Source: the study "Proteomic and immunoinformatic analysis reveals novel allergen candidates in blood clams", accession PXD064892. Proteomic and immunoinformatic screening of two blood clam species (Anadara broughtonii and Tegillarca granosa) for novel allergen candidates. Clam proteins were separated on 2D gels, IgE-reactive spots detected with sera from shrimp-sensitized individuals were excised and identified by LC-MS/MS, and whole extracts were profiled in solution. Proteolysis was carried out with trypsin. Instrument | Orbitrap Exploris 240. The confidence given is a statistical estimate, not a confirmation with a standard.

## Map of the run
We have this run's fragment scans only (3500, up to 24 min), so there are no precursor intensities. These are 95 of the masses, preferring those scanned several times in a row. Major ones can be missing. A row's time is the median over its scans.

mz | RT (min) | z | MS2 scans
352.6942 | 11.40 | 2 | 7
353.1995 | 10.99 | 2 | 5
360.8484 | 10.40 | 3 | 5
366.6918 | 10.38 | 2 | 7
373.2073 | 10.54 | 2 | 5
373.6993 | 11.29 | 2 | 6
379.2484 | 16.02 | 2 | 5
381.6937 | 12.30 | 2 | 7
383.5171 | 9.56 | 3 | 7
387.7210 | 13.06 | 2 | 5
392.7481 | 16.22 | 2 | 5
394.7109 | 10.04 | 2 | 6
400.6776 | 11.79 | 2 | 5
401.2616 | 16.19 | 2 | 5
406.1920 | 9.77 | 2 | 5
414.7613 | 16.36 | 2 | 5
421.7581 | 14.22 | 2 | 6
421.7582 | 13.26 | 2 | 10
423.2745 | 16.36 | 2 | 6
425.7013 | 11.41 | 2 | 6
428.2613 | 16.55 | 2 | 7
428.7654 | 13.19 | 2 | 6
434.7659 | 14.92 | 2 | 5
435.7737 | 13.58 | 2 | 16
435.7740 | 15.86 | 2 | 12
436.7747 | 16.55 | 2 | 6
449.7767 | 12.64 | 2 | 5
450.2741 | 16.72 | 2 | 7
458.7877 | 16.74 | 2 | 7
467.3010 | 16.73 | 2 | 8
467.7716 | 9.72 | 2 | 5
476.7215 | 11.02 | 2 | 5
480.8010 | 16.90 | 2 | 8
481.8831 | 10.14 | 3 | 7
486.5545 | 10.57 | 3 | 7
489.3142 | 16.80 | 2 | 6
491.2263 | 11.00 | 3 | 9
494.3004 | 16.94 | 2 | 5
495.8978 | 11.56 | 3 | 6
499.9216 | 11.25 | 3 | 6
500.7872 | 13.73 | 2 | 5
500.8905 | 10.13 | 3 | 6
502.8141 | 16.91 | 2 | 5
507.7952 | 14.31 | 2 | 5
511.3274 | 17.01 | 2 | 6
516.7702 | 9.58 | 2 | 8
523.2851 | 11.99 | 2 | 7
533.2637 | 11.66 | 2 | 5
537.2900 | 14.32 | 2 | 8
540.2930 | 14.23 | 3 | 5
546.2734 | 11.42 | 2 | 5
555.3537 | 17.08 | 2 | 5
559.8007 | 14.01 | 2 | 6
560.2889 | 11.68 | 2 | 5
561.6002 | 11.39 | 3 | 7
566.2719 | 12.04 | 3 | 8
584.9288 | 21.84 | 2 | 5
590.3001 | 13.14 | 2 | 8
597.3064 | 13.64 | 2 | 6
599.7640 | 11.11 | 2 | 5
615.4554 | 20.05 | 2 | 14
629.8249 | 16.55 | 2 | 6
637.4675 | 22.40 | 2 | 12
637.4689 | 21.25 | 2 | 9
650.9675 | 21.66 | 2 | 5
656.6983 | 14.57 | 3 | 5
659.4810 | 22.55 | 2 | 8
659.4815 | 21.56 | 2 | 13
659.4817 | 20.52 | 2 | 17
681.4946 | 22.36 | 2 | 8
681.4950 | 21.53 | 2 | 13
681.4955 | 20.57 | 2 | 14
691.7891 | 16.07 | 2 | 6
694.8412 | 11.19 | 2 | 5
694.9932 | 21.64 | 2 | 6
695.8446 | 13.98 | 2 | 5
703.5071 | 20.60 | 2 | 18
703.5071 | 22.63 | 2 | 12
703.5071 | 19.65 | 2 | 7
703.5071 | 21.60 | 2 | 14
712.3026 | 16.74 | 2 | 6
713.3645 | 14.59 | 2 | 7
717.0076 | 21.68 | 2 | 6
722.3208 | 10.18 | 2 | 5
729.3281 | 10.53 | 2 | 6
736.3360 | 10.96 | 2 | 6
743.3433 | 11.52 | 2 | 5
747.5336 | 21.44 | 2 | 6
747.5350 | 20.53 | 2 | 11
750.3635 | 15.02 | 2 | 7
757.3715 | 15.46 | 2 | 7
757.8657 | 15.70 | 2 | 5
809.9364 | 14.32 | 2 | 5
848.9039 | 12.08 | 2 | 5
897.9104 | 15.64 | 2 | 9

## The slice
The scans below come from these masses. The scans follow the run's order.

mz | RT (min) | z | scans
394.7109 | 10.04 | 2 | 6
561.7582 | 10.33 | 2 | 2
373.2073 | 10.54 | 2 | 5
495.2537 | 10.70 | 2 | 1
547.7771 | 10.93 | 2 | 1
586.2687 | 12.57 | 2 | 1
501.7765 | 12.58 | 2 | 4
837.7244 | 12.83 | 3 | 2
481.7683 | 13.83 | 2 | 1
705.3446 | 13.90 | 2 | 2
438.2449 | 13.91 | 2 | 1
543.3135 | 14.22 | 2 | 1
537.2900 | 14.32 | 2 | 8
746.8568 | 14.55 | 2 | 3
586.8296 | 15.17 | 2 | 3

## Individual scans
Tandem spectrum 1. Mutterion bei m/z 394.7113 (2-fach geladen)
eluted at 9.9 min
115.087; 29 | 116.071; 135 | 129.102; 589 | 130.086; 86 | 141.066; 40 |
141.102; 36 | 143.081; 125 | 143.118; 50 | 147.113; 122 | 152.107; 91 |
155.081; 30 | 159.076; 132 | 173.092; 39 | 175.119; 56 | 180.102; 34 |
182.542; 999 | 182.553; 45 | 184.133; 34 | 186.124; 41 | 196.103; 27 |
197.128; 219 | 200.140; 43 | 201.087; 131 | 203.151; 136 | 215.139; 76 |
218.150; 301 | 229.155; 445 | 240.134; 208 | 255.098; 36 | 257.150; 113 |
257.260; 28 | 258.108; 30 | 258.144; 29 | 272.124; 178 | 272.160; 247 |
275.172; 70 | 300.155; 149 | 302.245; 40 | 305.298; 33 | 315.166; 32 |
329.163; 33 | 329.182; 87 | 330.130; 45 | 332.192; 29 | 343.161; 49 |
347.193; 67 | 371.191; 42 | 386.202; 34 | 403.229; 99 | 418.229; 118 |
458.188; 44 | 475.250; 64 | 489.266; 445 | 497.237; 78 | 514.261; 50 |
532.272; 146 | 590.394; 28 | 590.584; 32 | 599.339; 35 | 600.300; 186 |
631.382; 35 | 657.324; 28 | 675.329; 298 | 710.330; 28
Peptide matches:
#1 LE[+57.0215]AAEAK (prob. 0.85)
#2 [+57.0215]-LEAAEAK (prob. 0.05)
Positional isomers that this scan does not fully resolve.
Peak annotations, taking the likeliest candidate: y1-H2O 129.102, y1-NH3 130.086, y1 147.113, y2-H2O 200.140, y2 218.150, int. AAE 272.124, a2 272.160, b2 300.155, y6-H2O^2+ 329.163, y3-H2O 329.182, int. AAEA 343.161, y3 347.193, b3 371.191, y4 418.229, int. E[+57.0215]AAE 458.188, y5 489.266, y6-H2O 657.324, y6 675.329

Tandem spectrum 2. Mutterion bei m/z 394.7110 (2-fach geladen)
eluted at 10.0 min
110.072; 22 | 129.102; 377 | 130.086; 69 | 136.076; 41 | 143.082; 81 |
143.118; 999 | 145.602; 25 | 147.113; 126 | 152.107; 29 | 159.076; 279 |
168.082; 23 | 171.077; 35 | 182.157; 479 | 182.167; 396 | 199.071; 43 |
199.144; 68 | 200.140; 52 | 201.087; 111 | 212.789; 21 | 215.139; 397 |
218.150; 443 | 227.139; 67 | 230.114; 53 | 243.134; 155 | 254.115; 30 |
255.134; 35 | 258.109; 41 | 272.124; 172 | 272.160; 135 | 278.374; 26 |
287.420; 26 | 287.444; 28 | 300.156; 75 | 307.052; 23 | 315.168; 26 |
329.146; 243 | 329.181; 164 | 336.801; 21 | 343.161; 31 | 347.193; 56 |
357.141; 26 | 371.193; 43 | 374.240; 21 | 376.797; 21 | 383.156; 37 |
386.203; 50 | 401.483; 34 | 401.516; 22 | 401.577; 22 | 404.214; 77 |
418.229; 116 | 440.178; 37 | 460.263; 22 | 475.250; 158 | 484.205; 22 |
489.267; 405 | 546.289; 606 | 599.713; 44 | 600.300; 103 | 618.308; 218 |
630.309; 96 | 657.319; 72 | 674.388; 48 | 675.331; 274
Peptide matches:
#1 [+57.0215]-LEAAEAK (prob. 0.45)
#2 LE[+57.0215]AAEAK (prob. 0.15)
#3 LEAAE[+57.0215]AK (prob. 0.10)
Positional isomers that this scan does not fully resolve.
Peak annotations, taking the likeliest candidate: y1-H2O 129.102, y1-NH3 130.086, a1 143.118, y1 147.113, y2-H2O 200.140, y2 218.150, int. EAA-H2O 254.115, int. EAA 272.124, a2 272.160, b2 300.156, y3-H2O 329.181, int. AAEA 343.161, y3 347.193, b3 371.193, y4 418.229, y5 489.267, y6-H2O 600.300, y6 618.308

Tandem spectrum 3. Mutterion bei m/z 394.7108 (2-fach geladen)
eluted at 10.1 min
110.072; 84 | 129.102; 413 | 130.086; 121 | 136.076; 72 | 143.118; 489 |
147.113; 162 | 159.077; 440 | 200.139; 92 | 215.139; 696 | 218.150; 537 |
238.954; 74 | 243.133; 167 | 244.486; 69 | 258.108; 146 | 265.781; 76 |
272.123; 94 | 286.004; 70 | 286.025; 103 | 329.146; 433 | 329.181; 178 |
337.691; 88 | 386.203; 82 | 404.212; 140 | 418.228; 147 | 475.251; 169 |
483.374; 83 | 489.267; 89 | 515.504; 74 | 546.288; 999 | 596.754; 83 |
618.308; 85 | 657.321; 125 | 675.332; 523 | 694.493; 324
The same precursor as scan 1 and at about the same time. A modification may sit on another residue here, which would move the fragments between the two sites. Shared peaks include scan 1's y1, y2 and y6.
Peptide matches:
#1 LEAAE[+57.0215]AK (prob. 0.90)
Peak annotations: y1-H2O 129.102, y1-NH3 130.086, y1 147.113, y2-H2O 200.139, a2 215.139, y2 218.150, b2 243.133, int. AE[+57.0215] 258.108, int. EAA 272.123, int. AAE[+57.0215] 329.146, y3-H2O 386.203, y3 404.212, y4 475.251, y5 546.288, y6-H2O 657.321, y6 675.332

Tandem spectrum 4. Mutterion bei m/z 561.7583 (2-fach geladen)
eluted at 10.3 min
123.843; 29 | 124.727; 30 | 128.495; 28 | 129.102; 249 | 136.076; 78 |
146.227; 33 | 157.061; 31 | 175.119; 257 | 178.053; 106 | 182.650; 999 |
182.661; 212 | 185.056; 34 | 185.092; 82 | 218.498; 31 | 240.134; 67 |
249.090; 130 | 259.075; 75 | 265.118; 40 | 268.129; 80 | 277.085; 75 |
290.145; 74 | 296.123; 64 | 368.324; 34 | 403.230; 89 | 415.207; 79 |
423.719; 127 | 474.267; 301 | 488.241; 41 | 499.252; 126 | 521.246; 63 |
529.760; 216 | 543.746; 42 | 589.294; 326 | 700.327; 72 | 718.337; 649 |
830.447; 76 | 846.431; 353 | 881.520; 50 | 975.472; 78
Peptide matches:
#1 M[+15.9949]EKEN[+0.9840]ALDR (prob. 0.99)
Peak annotations: y1 175.119, a2 249.090, b2-H2O 259.075, b2 277.085, y2 290.145, y3 403.230, y7-NH3^2+ 415.207, y7^2+ 423.719, y4 474.267, y8^2+ 488.241, p-CH4SO^2+ 529.760, y5 589.294, y6-H2O 700.327, y6 718.337, y7 846.431, y8 975.472

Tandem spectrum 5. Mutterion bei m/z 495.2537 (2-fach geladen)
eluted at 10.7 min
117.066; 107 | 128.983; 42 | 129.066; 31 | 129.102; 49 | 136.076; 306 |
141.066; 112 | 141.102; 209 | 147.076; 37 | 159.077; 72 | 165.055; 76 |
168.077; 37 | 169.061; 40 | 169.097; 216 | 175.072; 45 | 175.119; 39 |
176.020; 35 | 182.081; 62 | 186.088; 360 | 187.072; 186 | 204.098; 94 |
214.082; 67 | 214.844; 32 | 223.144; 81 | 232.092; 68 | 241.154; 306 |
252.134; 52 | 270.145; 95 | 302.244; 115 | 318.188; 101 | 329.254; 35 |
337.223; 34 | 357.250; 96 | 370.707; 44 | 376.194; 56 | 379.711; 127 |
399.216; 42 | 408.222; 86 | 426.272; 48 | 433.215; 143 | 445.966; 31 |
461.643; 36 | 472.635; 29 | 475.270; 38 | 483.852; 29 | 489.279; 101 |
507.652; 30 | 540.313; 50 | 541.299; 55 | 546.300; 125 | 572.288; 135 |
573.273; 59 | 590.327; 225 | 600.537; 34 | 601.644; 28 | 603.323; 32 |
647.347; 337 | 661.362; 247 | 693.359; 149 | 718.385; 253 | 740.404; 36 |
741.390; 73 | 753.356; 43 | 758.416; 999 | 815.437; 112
Peptide matches:
#1 [+57.0215]-SSPATADKR (prob. 0.70)
Peak annotations: a1 117.066, y1 175.119, a2 204.098, b2-H2O 214.082, b2 232.092, int. PAT-H2O 252.134, int. PAT 270.145, y7-H2O^2+ 370.707, y7^2+ 379.711, y4 489.279, y5 590.327, y6 661.362, y7-H2O 740.404, y7-NH3 741.390, y7 758.416

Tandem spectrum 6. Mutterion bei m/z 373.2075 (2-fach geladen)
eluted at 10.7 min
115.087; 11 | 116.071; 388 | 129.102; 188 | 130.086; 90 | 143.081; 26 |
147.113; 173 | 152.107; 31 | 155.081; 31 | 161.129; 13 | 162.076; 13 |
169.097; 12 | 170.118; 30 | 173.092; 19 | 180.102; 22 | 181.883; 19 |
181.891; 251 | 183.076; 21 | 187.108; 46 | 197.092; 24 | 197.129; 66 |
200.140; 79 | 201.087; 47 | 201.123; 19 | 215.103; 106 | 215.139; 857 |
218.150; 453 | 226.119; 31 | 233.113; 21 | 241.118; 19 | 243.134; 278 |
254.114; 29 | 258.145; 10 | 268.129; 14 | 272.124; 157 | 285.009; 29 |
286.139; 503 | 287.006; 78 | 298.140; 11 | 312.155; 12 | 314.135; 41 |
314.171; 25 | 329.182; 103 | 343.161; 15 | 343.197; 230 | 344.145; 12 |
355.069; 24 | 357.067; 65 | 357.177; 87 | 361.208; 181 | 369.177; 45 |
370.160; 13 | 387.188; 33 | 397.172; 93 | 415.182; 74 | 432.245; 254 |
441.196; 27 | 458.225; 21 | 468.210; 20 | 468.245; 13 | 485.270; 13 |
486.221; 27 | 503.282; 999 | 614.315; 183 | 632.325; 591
Compared with scan 3, this peptide measures about 43.01 Da lighter. Shared peaks include that scan's b2, y1 and y2. Shifted by that mass: scan 3's y3 to 361.208, y4 to 432.245, y5 to 503.282, y6 to 632.325.
Peptide matches:
#1 LEAAE[+14.0157]AK (prob. 0.90)
Peak annotations: int. AA-CO 115.087, y1-H2O 129.102, y1-NH3 130.086, int. AA 143.081, y1 147.113, int. EA-CO 173.092, int. EA-H2O 183.076, int. AE[+14.0157]-CO 187.108, int. AE[+14.0157]-H2O 197.092, y2-H2O 200.140, int. EA 201.087, y2-NH3 201.123, int. AE[+14.0157] 215.103, a2 215.139, y2 218.150, b2 243.134, int. EAA-H2O 254.114, int. AAE[+14.0157]-H2O 268.129, int. EAA 272.124, int. AAE[+14.0157] 286.139, b3 314.171, y3-H2O 343.197, int. AAE[+14.0157]A 357.177, y3 361.208, int. EAAE[+14.0157] 415.182, y4 432.245, y5-H2O 485.270, y5 503.282, y6-H2O 614.315, y6 632.325

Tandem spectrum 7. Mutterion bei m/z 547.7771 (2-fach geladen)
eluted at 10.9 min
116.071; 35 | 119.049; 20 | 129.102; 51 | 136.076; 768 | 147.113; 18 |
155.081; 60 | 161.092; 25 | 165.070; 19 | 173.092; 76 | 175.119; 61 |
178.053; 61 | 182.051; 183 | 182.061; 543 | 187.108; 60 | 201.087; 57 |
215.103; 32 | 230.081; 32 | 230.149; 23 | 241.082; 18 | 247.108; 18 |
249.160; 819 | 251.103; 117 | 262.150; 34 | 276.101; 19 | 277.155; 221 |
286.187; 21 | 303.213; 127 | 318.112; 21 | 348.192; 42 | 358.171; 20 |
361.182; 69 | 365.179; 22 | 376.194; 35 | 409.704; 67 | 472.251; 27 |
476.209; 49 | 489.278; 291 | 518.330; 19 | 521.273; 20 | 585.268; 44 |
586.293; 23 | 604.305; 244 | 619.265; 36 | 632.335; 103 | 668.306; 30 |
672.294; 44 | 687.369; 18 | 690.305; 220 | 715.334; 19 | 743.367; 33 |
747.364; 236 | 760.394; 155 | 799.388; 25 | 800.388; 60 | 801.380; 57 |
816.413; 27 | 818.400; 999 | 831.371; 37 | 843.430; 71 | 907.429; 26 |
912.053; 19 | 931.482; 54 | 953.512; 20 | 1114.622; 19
Peptide matches:
#1 YIAE[+14.0157]DADRK (prob. 0.90)
Peak annotations: y1-H2O 129.102, imm(Y) 136.076, y1 147.113, int. AE[+14.0157]-CO 187.108, int. AE[+14.0157] 215.103, a2 249.160, b2 277.155, y2-NH3 286.187, y2 303.213, b3 348.192, y6-H2O^2+ 365.179, y7^2+ 409.704, y4-NH3 472.251, y4 489.278, y5-H2O 586.293, y5 604.305, y6 747.364, y7-H2O 800.388, y7-NH3 801.380, y7 818.400, y8 931.482

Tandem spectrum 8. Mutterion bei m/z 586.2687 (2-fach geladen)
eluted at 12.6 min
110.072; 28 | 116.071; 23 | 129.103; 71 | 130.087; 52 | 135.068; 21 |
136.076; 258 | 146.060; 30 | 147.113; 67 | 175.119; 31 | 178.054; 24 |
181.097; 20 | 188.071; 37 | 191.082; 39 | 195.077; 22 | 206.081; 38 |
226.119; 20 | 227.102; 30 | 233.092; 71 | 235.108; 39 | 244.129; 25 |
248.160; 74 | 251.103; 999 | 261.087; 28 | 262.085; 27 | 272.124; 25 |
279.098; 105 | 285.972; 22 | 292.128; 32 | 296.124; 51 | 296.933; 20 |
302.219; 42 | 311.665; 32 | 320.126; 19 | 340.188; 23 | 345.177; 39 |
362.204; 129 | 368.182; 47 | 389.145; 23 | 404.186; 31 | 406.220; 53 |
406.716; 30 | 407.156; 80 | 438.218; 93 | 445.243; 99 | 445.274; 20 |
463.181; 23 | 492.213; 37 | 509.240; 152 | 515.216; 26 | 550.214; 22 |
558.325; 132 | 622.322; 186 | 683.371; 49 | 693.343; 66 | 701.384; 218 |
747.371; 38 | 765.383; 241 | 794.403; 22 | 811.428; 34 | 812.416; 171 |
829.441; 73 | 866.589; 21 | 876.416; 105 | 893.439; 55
Peptide matches:
#1 DYQE[+14.0157]LM[+15.9949]NTK (prob. 0.90)
Peak annotations: y1-H2O 129.103, y1-NH3 130.087, imm(Y) 136.076, y1 147.113, int. QE[+14.0157]-CO 244.129, y2 248.160, a2 251.103, b2-H2O 261.087, int. M[+15.9949]N 262.085, int. QE[+14.0157] 272.124, b2 279.098, int. YQ 292.128, y5^2+ 311.665, y3-NH3 345.177, y3 362.204, b3-H2O 389.145, int. E[+14.0157]LM[+15.9949] 404.186, b3 407.156, y7-H2O^2+ 438.218, y4-CH4SO 445.243, y4-NH3 492.213, y4 509.240, b4 550.214, y5-CH4SO 558.325, y5 622.322, y6-CH4SO 701.384, y6-H2O 747.371, y6 765.383, y7-CH4SO 829.441, y7-NH3 876.416, y7 893.439

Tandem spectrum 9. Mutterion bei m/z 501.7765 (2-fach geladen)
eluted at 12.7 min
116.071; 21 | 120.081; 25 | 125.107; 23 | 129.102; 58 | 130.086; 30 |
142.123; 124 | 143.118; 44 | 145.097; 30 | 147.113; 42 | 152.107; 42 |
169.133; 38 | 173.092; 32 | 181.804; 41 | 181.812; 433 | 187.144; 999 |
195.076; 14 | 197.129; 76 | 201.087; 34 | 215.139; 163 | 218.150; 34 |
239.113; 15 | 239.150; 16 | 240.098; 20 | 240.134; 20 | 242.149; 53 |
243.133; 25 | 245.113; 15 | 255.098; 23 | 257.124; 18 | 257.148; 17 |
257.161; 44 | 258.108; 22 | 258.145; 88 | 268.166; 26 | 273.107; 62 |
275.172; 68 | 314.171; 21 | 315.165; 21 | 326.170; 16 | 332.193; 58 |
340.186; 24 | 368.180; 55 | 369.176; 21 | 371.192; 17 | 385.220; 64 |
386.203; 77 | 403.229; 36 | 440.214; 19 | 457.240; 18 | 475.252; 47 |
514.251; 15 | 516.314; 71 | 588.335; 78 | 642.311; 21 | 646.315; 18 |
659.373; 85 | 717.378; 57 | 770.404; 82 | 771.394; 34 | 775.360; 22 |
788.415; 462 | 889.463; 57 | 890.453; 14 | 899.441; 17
Peptide matches:
#1 LTAEIE[+14.0157]NAK (prob. 0.90)
Peak annotations: y1-H2O 129.102, y1-NH3 130.086, int. TA-CO 145.097, y1 147.113, int. TA 173.092, a2 187.144, b2-H2O 197.129, int. AE 201.087, b2 215.139, y2 218.150, int. E[+14.0157]N-H2O 240.098, int. EI 243.133, int. IE[+14.0157] 257.148, int. E[+14.0157]N 258.108, b3-H2O 268.166, int. AEI 314.171, y3-NH3 315.165, y3 332.193, int. IE[+14.0157]N 371.192, y4-H2O 457.240, y4 475.252, y5 588.335, y6 717.378, y7-H2O 770.404, y7-NH3 771.394, y7 788.415, y8 889.463

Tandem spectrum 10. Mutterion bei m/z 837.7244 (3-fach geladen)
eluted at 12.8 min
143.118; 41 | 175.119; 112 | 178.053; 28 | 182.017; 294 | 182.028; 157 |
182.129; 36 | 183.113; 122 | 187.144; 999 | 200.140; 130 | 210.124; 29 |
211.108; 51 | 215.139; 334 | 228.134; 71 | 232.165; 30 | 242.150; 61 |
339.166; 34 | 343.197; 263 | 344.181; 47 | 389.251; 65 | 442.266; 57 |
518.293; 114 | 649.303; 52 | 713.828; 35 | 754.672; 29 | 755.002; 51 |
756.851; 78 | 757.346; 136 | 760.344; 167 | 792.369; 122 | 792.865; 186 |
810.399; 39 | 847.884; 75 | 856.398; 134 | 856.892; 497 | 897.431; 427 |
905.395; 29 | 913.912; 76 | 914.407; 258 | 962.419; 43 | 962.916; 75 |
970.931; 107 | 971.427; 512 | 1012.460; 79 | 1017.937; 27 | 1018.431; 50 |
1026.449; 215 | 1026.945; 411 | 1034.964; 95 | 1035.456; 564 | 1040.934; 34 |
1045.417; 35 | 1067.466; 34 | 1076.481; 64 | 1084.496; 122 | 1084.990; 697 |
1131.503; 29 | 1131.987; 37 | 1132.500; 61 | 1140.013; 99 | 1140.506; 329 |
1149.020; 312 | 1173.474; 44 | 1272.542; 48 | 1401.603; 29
Peptide matches:
#1 TLQVQNDQASQ[+0.9840]REDSYEETIR (prob. 0.65)
#2 TLQVQNDQ[+0.9840]ASQREDSYEETIR (prob. 0.20)
#3 TLQVQN[+0.9840]DQASQREDSYEETIR (prob. 0.10)
Positional isomers that this scan does not fully resolve.
Peak annotations, taking the likeliest candidate: y1 175.119, a2 187.144, int. QV-CO 200.140, b2 215.139, int. QV 228.134, int. LQ 242.150, b3 343.197, int. ETI 344.181, y3 389.251, b4 442.266, y4 518.293, y10^2+ 649.303, y11^2+ 713.828, y12^2+ 757.346, y13^2+ 792.865, y6 810.399, y14-H2O^2+ 847.884, y14^2+ 856.892, y7 897.431, y15-H2O^2+ 905.395, y15^2+ 914.407, y16-H2O^2+ 962.419, y16-NH3^2+ 962.916, y16^2+ 971.427, y8 1012.460, y17-H2O^2+ 1026.449, y17-NH3^2+ 1026.945, y17^2+ 1035.456, y18-NH3^2+ 1076.481, y18^2+ 1084.990, y19-H2O^2+ 1140.013, y19-NH3^2+ 1140.506, y19^2+ 1149.020

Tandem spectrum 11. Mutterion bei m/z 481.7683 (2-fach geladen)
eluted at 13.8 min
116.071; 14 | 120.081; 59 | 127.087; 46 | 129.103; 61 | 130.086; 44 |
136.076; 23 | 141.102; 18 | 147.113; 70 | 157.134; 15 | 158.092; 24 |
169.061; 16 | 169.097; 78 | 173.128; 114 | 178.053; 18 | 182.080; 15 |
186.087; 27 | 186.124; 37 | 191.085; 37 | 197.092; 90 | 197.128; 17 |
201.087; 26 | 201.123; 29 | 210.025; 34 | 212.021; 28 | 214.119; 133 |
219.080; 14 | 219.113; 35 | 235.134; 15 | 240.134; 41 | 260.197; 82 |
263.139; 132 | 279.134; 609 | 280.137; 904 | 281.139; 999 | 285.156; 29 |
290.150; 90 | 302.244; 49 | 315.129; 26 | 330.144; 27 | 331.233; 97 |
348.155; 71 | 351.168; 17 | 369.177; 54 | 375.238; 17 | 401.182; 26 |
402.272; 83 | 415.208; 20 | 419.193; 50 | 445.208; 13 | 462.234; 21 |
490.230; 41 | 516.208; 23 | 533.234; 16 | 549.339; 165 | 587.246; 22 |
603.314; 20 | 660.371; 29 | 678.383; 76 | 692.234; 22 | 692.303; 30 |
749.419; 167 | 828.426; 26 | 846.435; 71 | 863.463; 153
Peptide matches:
#1 VNAEFAALK (prob. 0.99)
Peak annotations: imm(F) 120.081, y1-H2O 129.103, y1-NH3 130.086, y1 147.113, a2 186.124, b2-NH3 197.092, b2 214.119, y2 260.197, b3 285.156, int. FAA 290.150, int. NAE 315.129, int. AEF-H2O 330.144, y3 331.233, int. AEF 348.155, y4 402.272, int. AEFA 419.193, y5 549.339, y6-H2O 660.371, y6 678.383, y7 749.419, y8-NH3 846.435, y8 863.463

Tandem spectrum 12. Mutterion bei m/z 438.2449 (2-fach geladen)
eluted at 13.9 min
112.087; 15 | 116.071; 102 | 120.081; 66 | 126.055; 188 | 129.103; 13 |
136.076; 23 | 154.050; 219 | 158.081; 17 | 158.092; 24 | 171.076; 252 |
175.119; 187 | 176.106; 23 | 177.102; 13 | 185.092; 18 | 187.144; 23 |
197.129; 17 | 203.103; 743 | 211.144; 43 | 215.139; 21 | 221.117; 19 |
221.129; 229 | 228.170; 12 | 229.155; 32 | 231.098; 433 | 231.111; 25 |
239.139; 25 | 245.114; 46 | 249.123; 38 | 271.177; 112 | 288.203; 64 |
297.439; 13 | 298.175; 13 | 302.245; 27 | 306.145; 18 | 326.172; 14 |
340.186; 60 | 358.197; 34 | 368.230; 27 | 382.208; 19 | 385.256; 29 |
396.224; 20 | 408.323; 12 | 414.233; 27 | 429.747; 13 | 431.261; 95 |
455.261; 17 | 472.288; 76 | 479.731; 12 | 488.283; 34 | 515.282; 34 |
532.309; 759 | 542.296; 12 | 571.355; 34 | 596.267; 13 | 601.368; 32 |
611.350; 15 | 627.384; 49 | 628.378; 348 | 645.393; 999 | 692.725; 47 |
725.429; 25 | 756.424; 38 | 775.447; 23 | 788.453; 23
Peptide matches:
#1 TEITE[+14.0157]LR (prob. 0.90)
Peak annotations: imm(R-NH3) 112.087, y1-NH3 158.092, y1 175.119, int. IT-CO 187.144, int. IT-H2O 197.129, a2 203.103, int. IT 215.139, b2 231.098, int. TE[+14.0157] 245.114, y2-NH3 271.177, y2 288.203, b3-H2O 326.172, int. ITE[+14.0157]-H2O 340.186, int. ITE[+14.0157] 358.197, y3-NH3 414.233, y3 431.261, y4-NH3 515.282, y4 532.309, y5-H2O 627.384, y5 645.393, y6-H2O 756.424

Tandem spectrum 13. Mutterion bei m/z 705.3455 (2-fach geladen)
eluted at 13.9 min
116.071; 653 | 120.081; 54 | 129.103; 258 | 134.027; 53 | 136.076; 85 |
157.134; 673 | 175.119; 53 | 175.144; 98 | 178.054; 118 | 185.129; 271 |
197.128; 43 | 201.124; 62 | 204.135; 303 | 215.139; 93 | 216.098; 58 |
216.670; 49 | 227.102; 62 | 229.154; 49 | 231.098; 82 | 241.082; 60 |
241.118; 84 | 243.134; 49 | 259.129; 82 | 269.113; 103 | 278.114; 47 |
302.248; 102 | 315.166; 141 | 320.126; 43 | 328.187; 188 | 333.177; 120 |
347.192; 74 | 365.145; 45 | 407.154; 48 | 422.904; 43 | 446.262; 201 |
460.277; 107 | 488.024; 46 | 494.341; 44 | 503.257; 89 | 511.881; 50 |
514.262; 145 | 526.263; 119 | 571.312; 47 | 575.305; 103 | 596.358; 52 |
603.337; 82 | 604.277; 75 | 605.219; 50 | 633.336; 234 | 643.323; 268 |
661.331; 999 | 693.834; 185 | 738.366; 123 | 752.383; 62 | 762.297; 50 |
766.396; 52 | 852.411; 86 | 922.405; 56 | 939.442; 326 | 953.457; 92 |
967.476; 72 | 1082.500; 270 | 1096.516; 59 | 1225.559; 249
Peptide matches:
#1 ALE[+14.0157]E[+14.0157]SNYELEGK (prob. 0.90)
Peak annotations: y1-H2O 129.103, imm(Y) 136.076, a2 157.134, b2 185.129, y2 204.135, y3-H2O 315.166, b3 328.187, y3 333.177, int. SNY 365.145, int. NYE 407.154, y4 446.262, y5 575.305, y10-H2O^2+ 604.277, y6 738.366, y7 852.411, y8 939.442, y9 1082.500, y10 1225.559

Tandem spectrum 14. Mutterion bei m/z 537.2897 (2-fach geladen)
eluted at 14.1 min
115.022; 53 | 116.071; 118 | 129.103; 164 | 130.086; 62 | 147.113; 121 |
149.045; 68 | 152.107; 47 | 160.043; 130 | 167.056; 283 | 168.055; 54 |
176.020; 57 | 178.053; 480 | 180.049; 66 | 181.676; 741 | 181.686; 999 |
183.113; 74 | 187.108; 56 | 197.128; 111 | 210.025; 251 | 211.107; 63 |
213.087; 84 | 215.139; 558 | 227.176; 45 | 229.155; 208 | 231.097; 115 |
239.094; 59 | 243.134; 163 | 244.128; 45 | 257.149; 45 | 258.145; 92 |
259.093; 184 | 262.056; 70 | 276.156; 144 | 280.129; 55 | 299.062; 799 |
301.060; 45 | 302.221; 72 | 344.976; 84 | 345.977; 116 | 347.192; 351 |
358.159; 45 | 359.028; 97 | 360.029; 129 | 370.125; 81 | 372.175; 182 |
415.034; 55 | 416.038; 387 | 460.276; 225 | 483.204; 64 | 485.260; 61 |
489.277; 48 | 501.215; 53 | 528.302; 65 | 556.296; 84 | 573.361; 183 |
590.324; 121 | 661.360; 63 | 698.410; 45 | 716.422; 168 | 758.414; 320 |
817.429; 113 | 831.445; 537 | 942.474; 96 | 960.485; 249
Peptide matches:
#1 LEDE[+14.0157]LLAEK (prob. 0.90)
Peak annotations: y1-H2O 129.103, y1-NH3 130.086, y1 147.113, a2 215.139, b2 243.134, y2-H2O 258.145, y2 276.156, y3 347.192, b3 358.159, int. DE[+14.0157]L 372.175, y4 460.276, b4-H2O 483.204, int. DE[+14.0157]LL 485.260, b4 501.215, y5 573.361, y6-H2O 698.410, y6 716.422, y7 831.445, y8-H2O 942.474, y8 960.485

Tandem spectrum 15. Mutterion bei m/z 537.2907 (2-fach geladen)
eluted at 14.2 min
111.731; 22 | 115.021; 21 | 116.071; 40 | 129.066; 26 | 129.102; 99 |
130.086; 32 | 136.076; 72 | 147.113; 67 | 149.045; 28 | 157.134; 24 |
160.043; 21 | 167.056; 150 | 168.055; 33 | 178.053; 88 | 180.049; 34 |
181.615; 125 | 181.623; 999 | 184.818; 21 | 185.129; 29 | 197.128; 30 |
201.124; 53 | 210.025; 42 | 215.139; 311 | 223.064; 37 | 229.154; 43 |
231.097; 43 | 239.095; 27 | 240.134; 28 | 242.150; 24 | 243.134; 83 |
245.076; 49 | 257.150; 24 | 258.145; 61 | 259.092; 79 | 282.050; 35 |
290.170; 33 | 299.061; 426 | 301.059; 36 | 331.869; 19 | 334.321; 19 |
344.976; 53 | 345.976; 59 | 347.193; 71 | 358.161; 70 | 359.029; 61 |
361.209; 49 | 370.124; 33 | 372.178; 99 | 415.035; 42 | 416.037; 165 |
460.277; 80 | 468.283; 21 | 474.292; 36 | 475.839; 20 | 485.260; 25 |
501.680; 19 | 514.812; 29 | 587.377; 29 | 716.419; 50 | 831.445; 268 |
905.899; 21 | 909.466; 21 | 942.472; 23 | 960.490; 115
Same precursor as scan 14 and at about the same time. A modification may sit on another residue here, which would move the fragments between the two sites. The peaks in common include scan 14's b2, b3, y1, y6, y7 and y8.
Peptide matches:
#1 LEDELLAE[+14.0157]K (prob. 0.70)
#2 LEDE[+14.0157]LLAEK (prob. 0.10)
Positional isomers that this scan does not fully resolve.
Peak annotations, taking the likeliest candidate: y1-H2O 129.102, y1-NH3 130.086, y1 147.113, a2 215.139, b2 243.134, y2 290.170, b3 358.161, y3 361.209, y4 474.292, y5 587.377, y6 716.419, y7 831.445, y8-H2O 942.472, y8 960.490

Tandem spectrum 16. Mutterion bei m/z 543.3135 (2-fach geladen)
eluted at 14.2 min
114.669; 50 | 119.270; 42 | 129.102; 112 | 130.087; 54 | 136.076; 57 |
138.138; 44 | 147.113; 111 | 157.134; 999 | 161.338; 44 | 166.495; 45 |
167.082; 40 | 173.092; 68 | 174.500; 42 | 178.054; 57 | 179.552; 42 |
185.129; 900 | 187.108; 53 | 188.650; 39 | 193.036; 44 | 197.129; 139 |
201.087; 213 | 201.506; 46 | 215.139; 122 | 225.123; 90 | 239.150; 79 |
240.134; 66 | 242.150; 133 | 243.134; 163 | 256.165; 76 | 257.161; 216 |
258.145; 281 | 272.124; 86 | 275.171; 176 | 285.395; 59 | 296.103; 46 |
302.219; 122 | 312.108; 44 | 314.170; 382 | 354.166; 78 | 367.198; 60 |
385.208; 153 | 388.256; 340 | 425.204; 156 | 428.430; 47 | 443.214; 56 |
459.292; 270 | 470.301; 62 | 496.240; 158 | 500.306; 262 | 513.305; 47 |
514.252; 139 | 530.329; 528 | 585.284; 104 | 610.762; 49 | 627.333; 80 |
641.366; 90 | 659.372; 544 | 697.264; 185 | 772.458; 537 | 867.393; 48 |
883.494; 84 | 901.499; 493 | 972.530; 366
Peptide matches: unidentified

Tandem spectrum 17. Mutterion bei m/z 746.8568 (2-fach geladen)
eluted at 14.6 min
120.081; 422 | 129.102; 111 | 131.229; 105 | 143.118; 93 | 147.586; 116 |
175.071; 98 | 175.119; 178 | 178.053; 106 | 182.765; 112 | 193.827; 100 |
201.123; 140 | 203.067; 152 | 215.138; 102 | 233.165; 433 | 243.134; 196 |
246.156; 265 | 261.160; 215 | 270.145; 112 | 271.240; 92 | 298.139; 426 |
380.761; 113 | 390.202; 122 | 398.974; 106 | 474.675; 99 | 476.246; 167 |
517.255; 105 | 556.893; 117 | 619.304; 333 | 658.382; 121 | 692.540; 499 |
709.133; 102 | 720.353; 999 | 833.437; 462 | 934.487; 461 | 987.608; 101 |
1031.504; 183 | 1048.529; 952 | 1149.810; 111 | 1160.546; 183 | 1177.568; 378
Peptide matches:
#1 DSLENTLTE[+14.0157]SE[+14.0157]AR (prob. 0.90)
Peak annotations: a2 175.071, y1 175.119, int. SL 201.123, b2 203.067, int. TL 215.138, int. LE 243.134, y2 246.156, b3-H2O 298.139, y4 476.246, y5 619.304, y6 720.353, y7 833.437, y8 934.487, y9-NH3 1031.504, y9 1048.529, y10-NH3 1160.546, y10 1177.568

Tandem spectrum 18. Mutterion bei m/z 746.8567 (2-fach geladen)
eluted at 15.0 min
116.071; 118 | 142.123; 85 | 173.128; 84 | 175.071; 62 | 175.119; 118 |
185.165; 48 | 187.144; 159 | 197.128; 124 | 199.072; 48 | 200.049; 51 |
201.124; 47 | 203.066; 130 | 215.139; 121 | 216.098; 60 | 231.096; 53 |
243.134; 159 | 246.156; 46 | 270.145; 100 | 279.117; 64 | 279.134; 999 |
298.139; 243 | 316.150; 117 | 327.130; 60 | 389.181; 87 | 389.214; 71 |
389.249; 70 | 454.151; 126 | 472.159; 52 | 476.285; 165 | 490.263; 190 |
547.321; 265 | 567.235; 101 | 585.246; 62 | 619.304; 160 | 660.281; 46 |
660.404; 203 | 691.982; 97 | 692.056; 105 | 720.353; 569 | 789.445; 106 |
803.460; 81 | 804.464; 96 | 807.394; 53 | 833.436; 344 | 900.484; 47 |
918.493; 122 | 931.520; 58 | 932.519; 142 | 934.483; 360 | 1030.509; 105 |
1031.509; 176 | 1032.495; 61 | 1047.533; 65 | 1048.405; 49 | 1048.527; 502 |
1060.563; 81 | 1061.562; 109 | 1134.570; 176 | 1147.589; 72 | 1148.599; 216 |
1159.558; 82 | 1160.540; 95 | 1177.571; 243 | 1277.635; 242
Peptide matches:
#1 DSLENTLTETE[+14.0157]AR (prob. 0.90)
Peak annotations: a2 175.071, y1 175.119, b2 203.066, y2 246.156, b3-H2O 298.139, b3 316.150, y3 389.214, y4 490.263, y5 619.304, b6 660.281, y6 720.353, y7 833.436, y8 934.483, y9-H2O 1030.509, y9-NH3 1031.509, y9 1048.527, y10-H2O 1159.558, y10-NH3 1160.540, y10 1177.571

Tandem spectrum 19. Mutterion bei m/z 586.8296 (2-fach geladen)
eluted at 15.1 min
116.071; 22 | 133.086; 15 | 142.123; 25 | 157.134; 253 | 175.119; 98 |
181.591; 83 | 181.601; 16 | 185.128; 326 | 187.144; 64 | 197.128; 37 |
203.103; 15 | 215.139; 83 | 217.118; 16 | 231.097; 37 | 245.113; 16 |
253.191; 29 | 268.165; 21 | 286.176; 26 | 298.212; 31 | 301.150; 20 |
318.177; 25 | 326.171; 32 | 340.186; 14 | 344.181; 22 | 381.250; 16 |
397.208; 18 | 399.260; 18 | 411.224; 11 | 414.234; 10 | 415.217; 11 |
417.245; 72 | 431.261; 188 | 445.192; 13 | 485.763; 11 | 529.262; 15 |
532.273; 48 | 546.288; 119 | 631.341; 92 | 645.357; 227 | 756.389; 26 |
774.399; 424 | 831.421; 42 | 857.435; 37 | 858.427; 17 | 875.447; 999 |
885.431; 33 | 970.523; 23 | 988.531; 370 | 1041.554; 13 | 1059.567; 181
Peptide matches:
#1 LAITEVDLE[+14.0157]R (prob. 0.90)
Peak annotations: a2 157.134, y1 175.119, b2 185.128, int. IT-CO 187.144, int. IT-H2O 197.128, int. TE-CO 203.103, int. IT 215.139, int. TE 231.097, int. AIT-H2O 268.165, int. AIT 286.176, b3 298.212, y2-NH3 301.150, y2 318.177, int. ITE-H2O 326.171, int. ITE 344.181, b4-H2O 381.250, b4 399.260, y3-NH3 414.234, int. AITE 415.217, y3 431.261, int. TEVD 445.192, y8-H2O^2+ 485.763, y4-NH3 529.262, y4 546.288, y5 645.357, y6-H2O 756.389, y6 774.399, y7-H2O 857.435, y7-NH3 858.427, y7 875.447, y8-H2O 970.523, y8 988.531, y9-H2O 1041.554, y9 1059.567

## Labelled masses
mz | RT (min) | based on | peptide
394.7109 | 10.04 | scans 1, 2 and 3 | LEAAE[+57.0215]AK
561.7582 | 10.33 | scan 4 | M[+15.9949]EKEN[+0.9840]ALDR
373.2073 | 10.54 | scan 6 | LEAAE[+14.0157]AK
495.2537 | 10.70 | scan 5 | [+57.0215]-SSPATADKR (uncertain)
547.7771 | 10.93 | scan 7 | YIAE[+14.0157]DADRK
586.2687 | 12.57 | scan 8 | DYQE[+14.0157]LM[+15.9949]NTK
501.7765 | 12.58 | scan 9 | LTAEIE[+14.0157]NAK
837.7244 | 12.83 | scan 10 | TLQVQNDQASQ[+0.9840]REDSYEETIR (site uncertain)
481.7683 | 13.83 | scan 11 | VNAEFAALK
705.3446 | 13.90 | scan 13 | ALE[+14.0157]E[+14.0157]SNYELEGK
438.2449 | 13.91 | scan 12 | TEITE[+14.0157]LR
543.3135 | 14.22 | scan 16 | not assigned
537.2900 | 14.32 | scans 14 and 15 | LEDE[+14.0157]LLAEK
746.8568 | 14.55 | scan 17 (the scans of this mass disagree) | DSLENTLTE[+14.0157]SE[+14.0157]AR
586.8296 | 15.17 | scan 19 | LAITEVDLE[+14.0157]R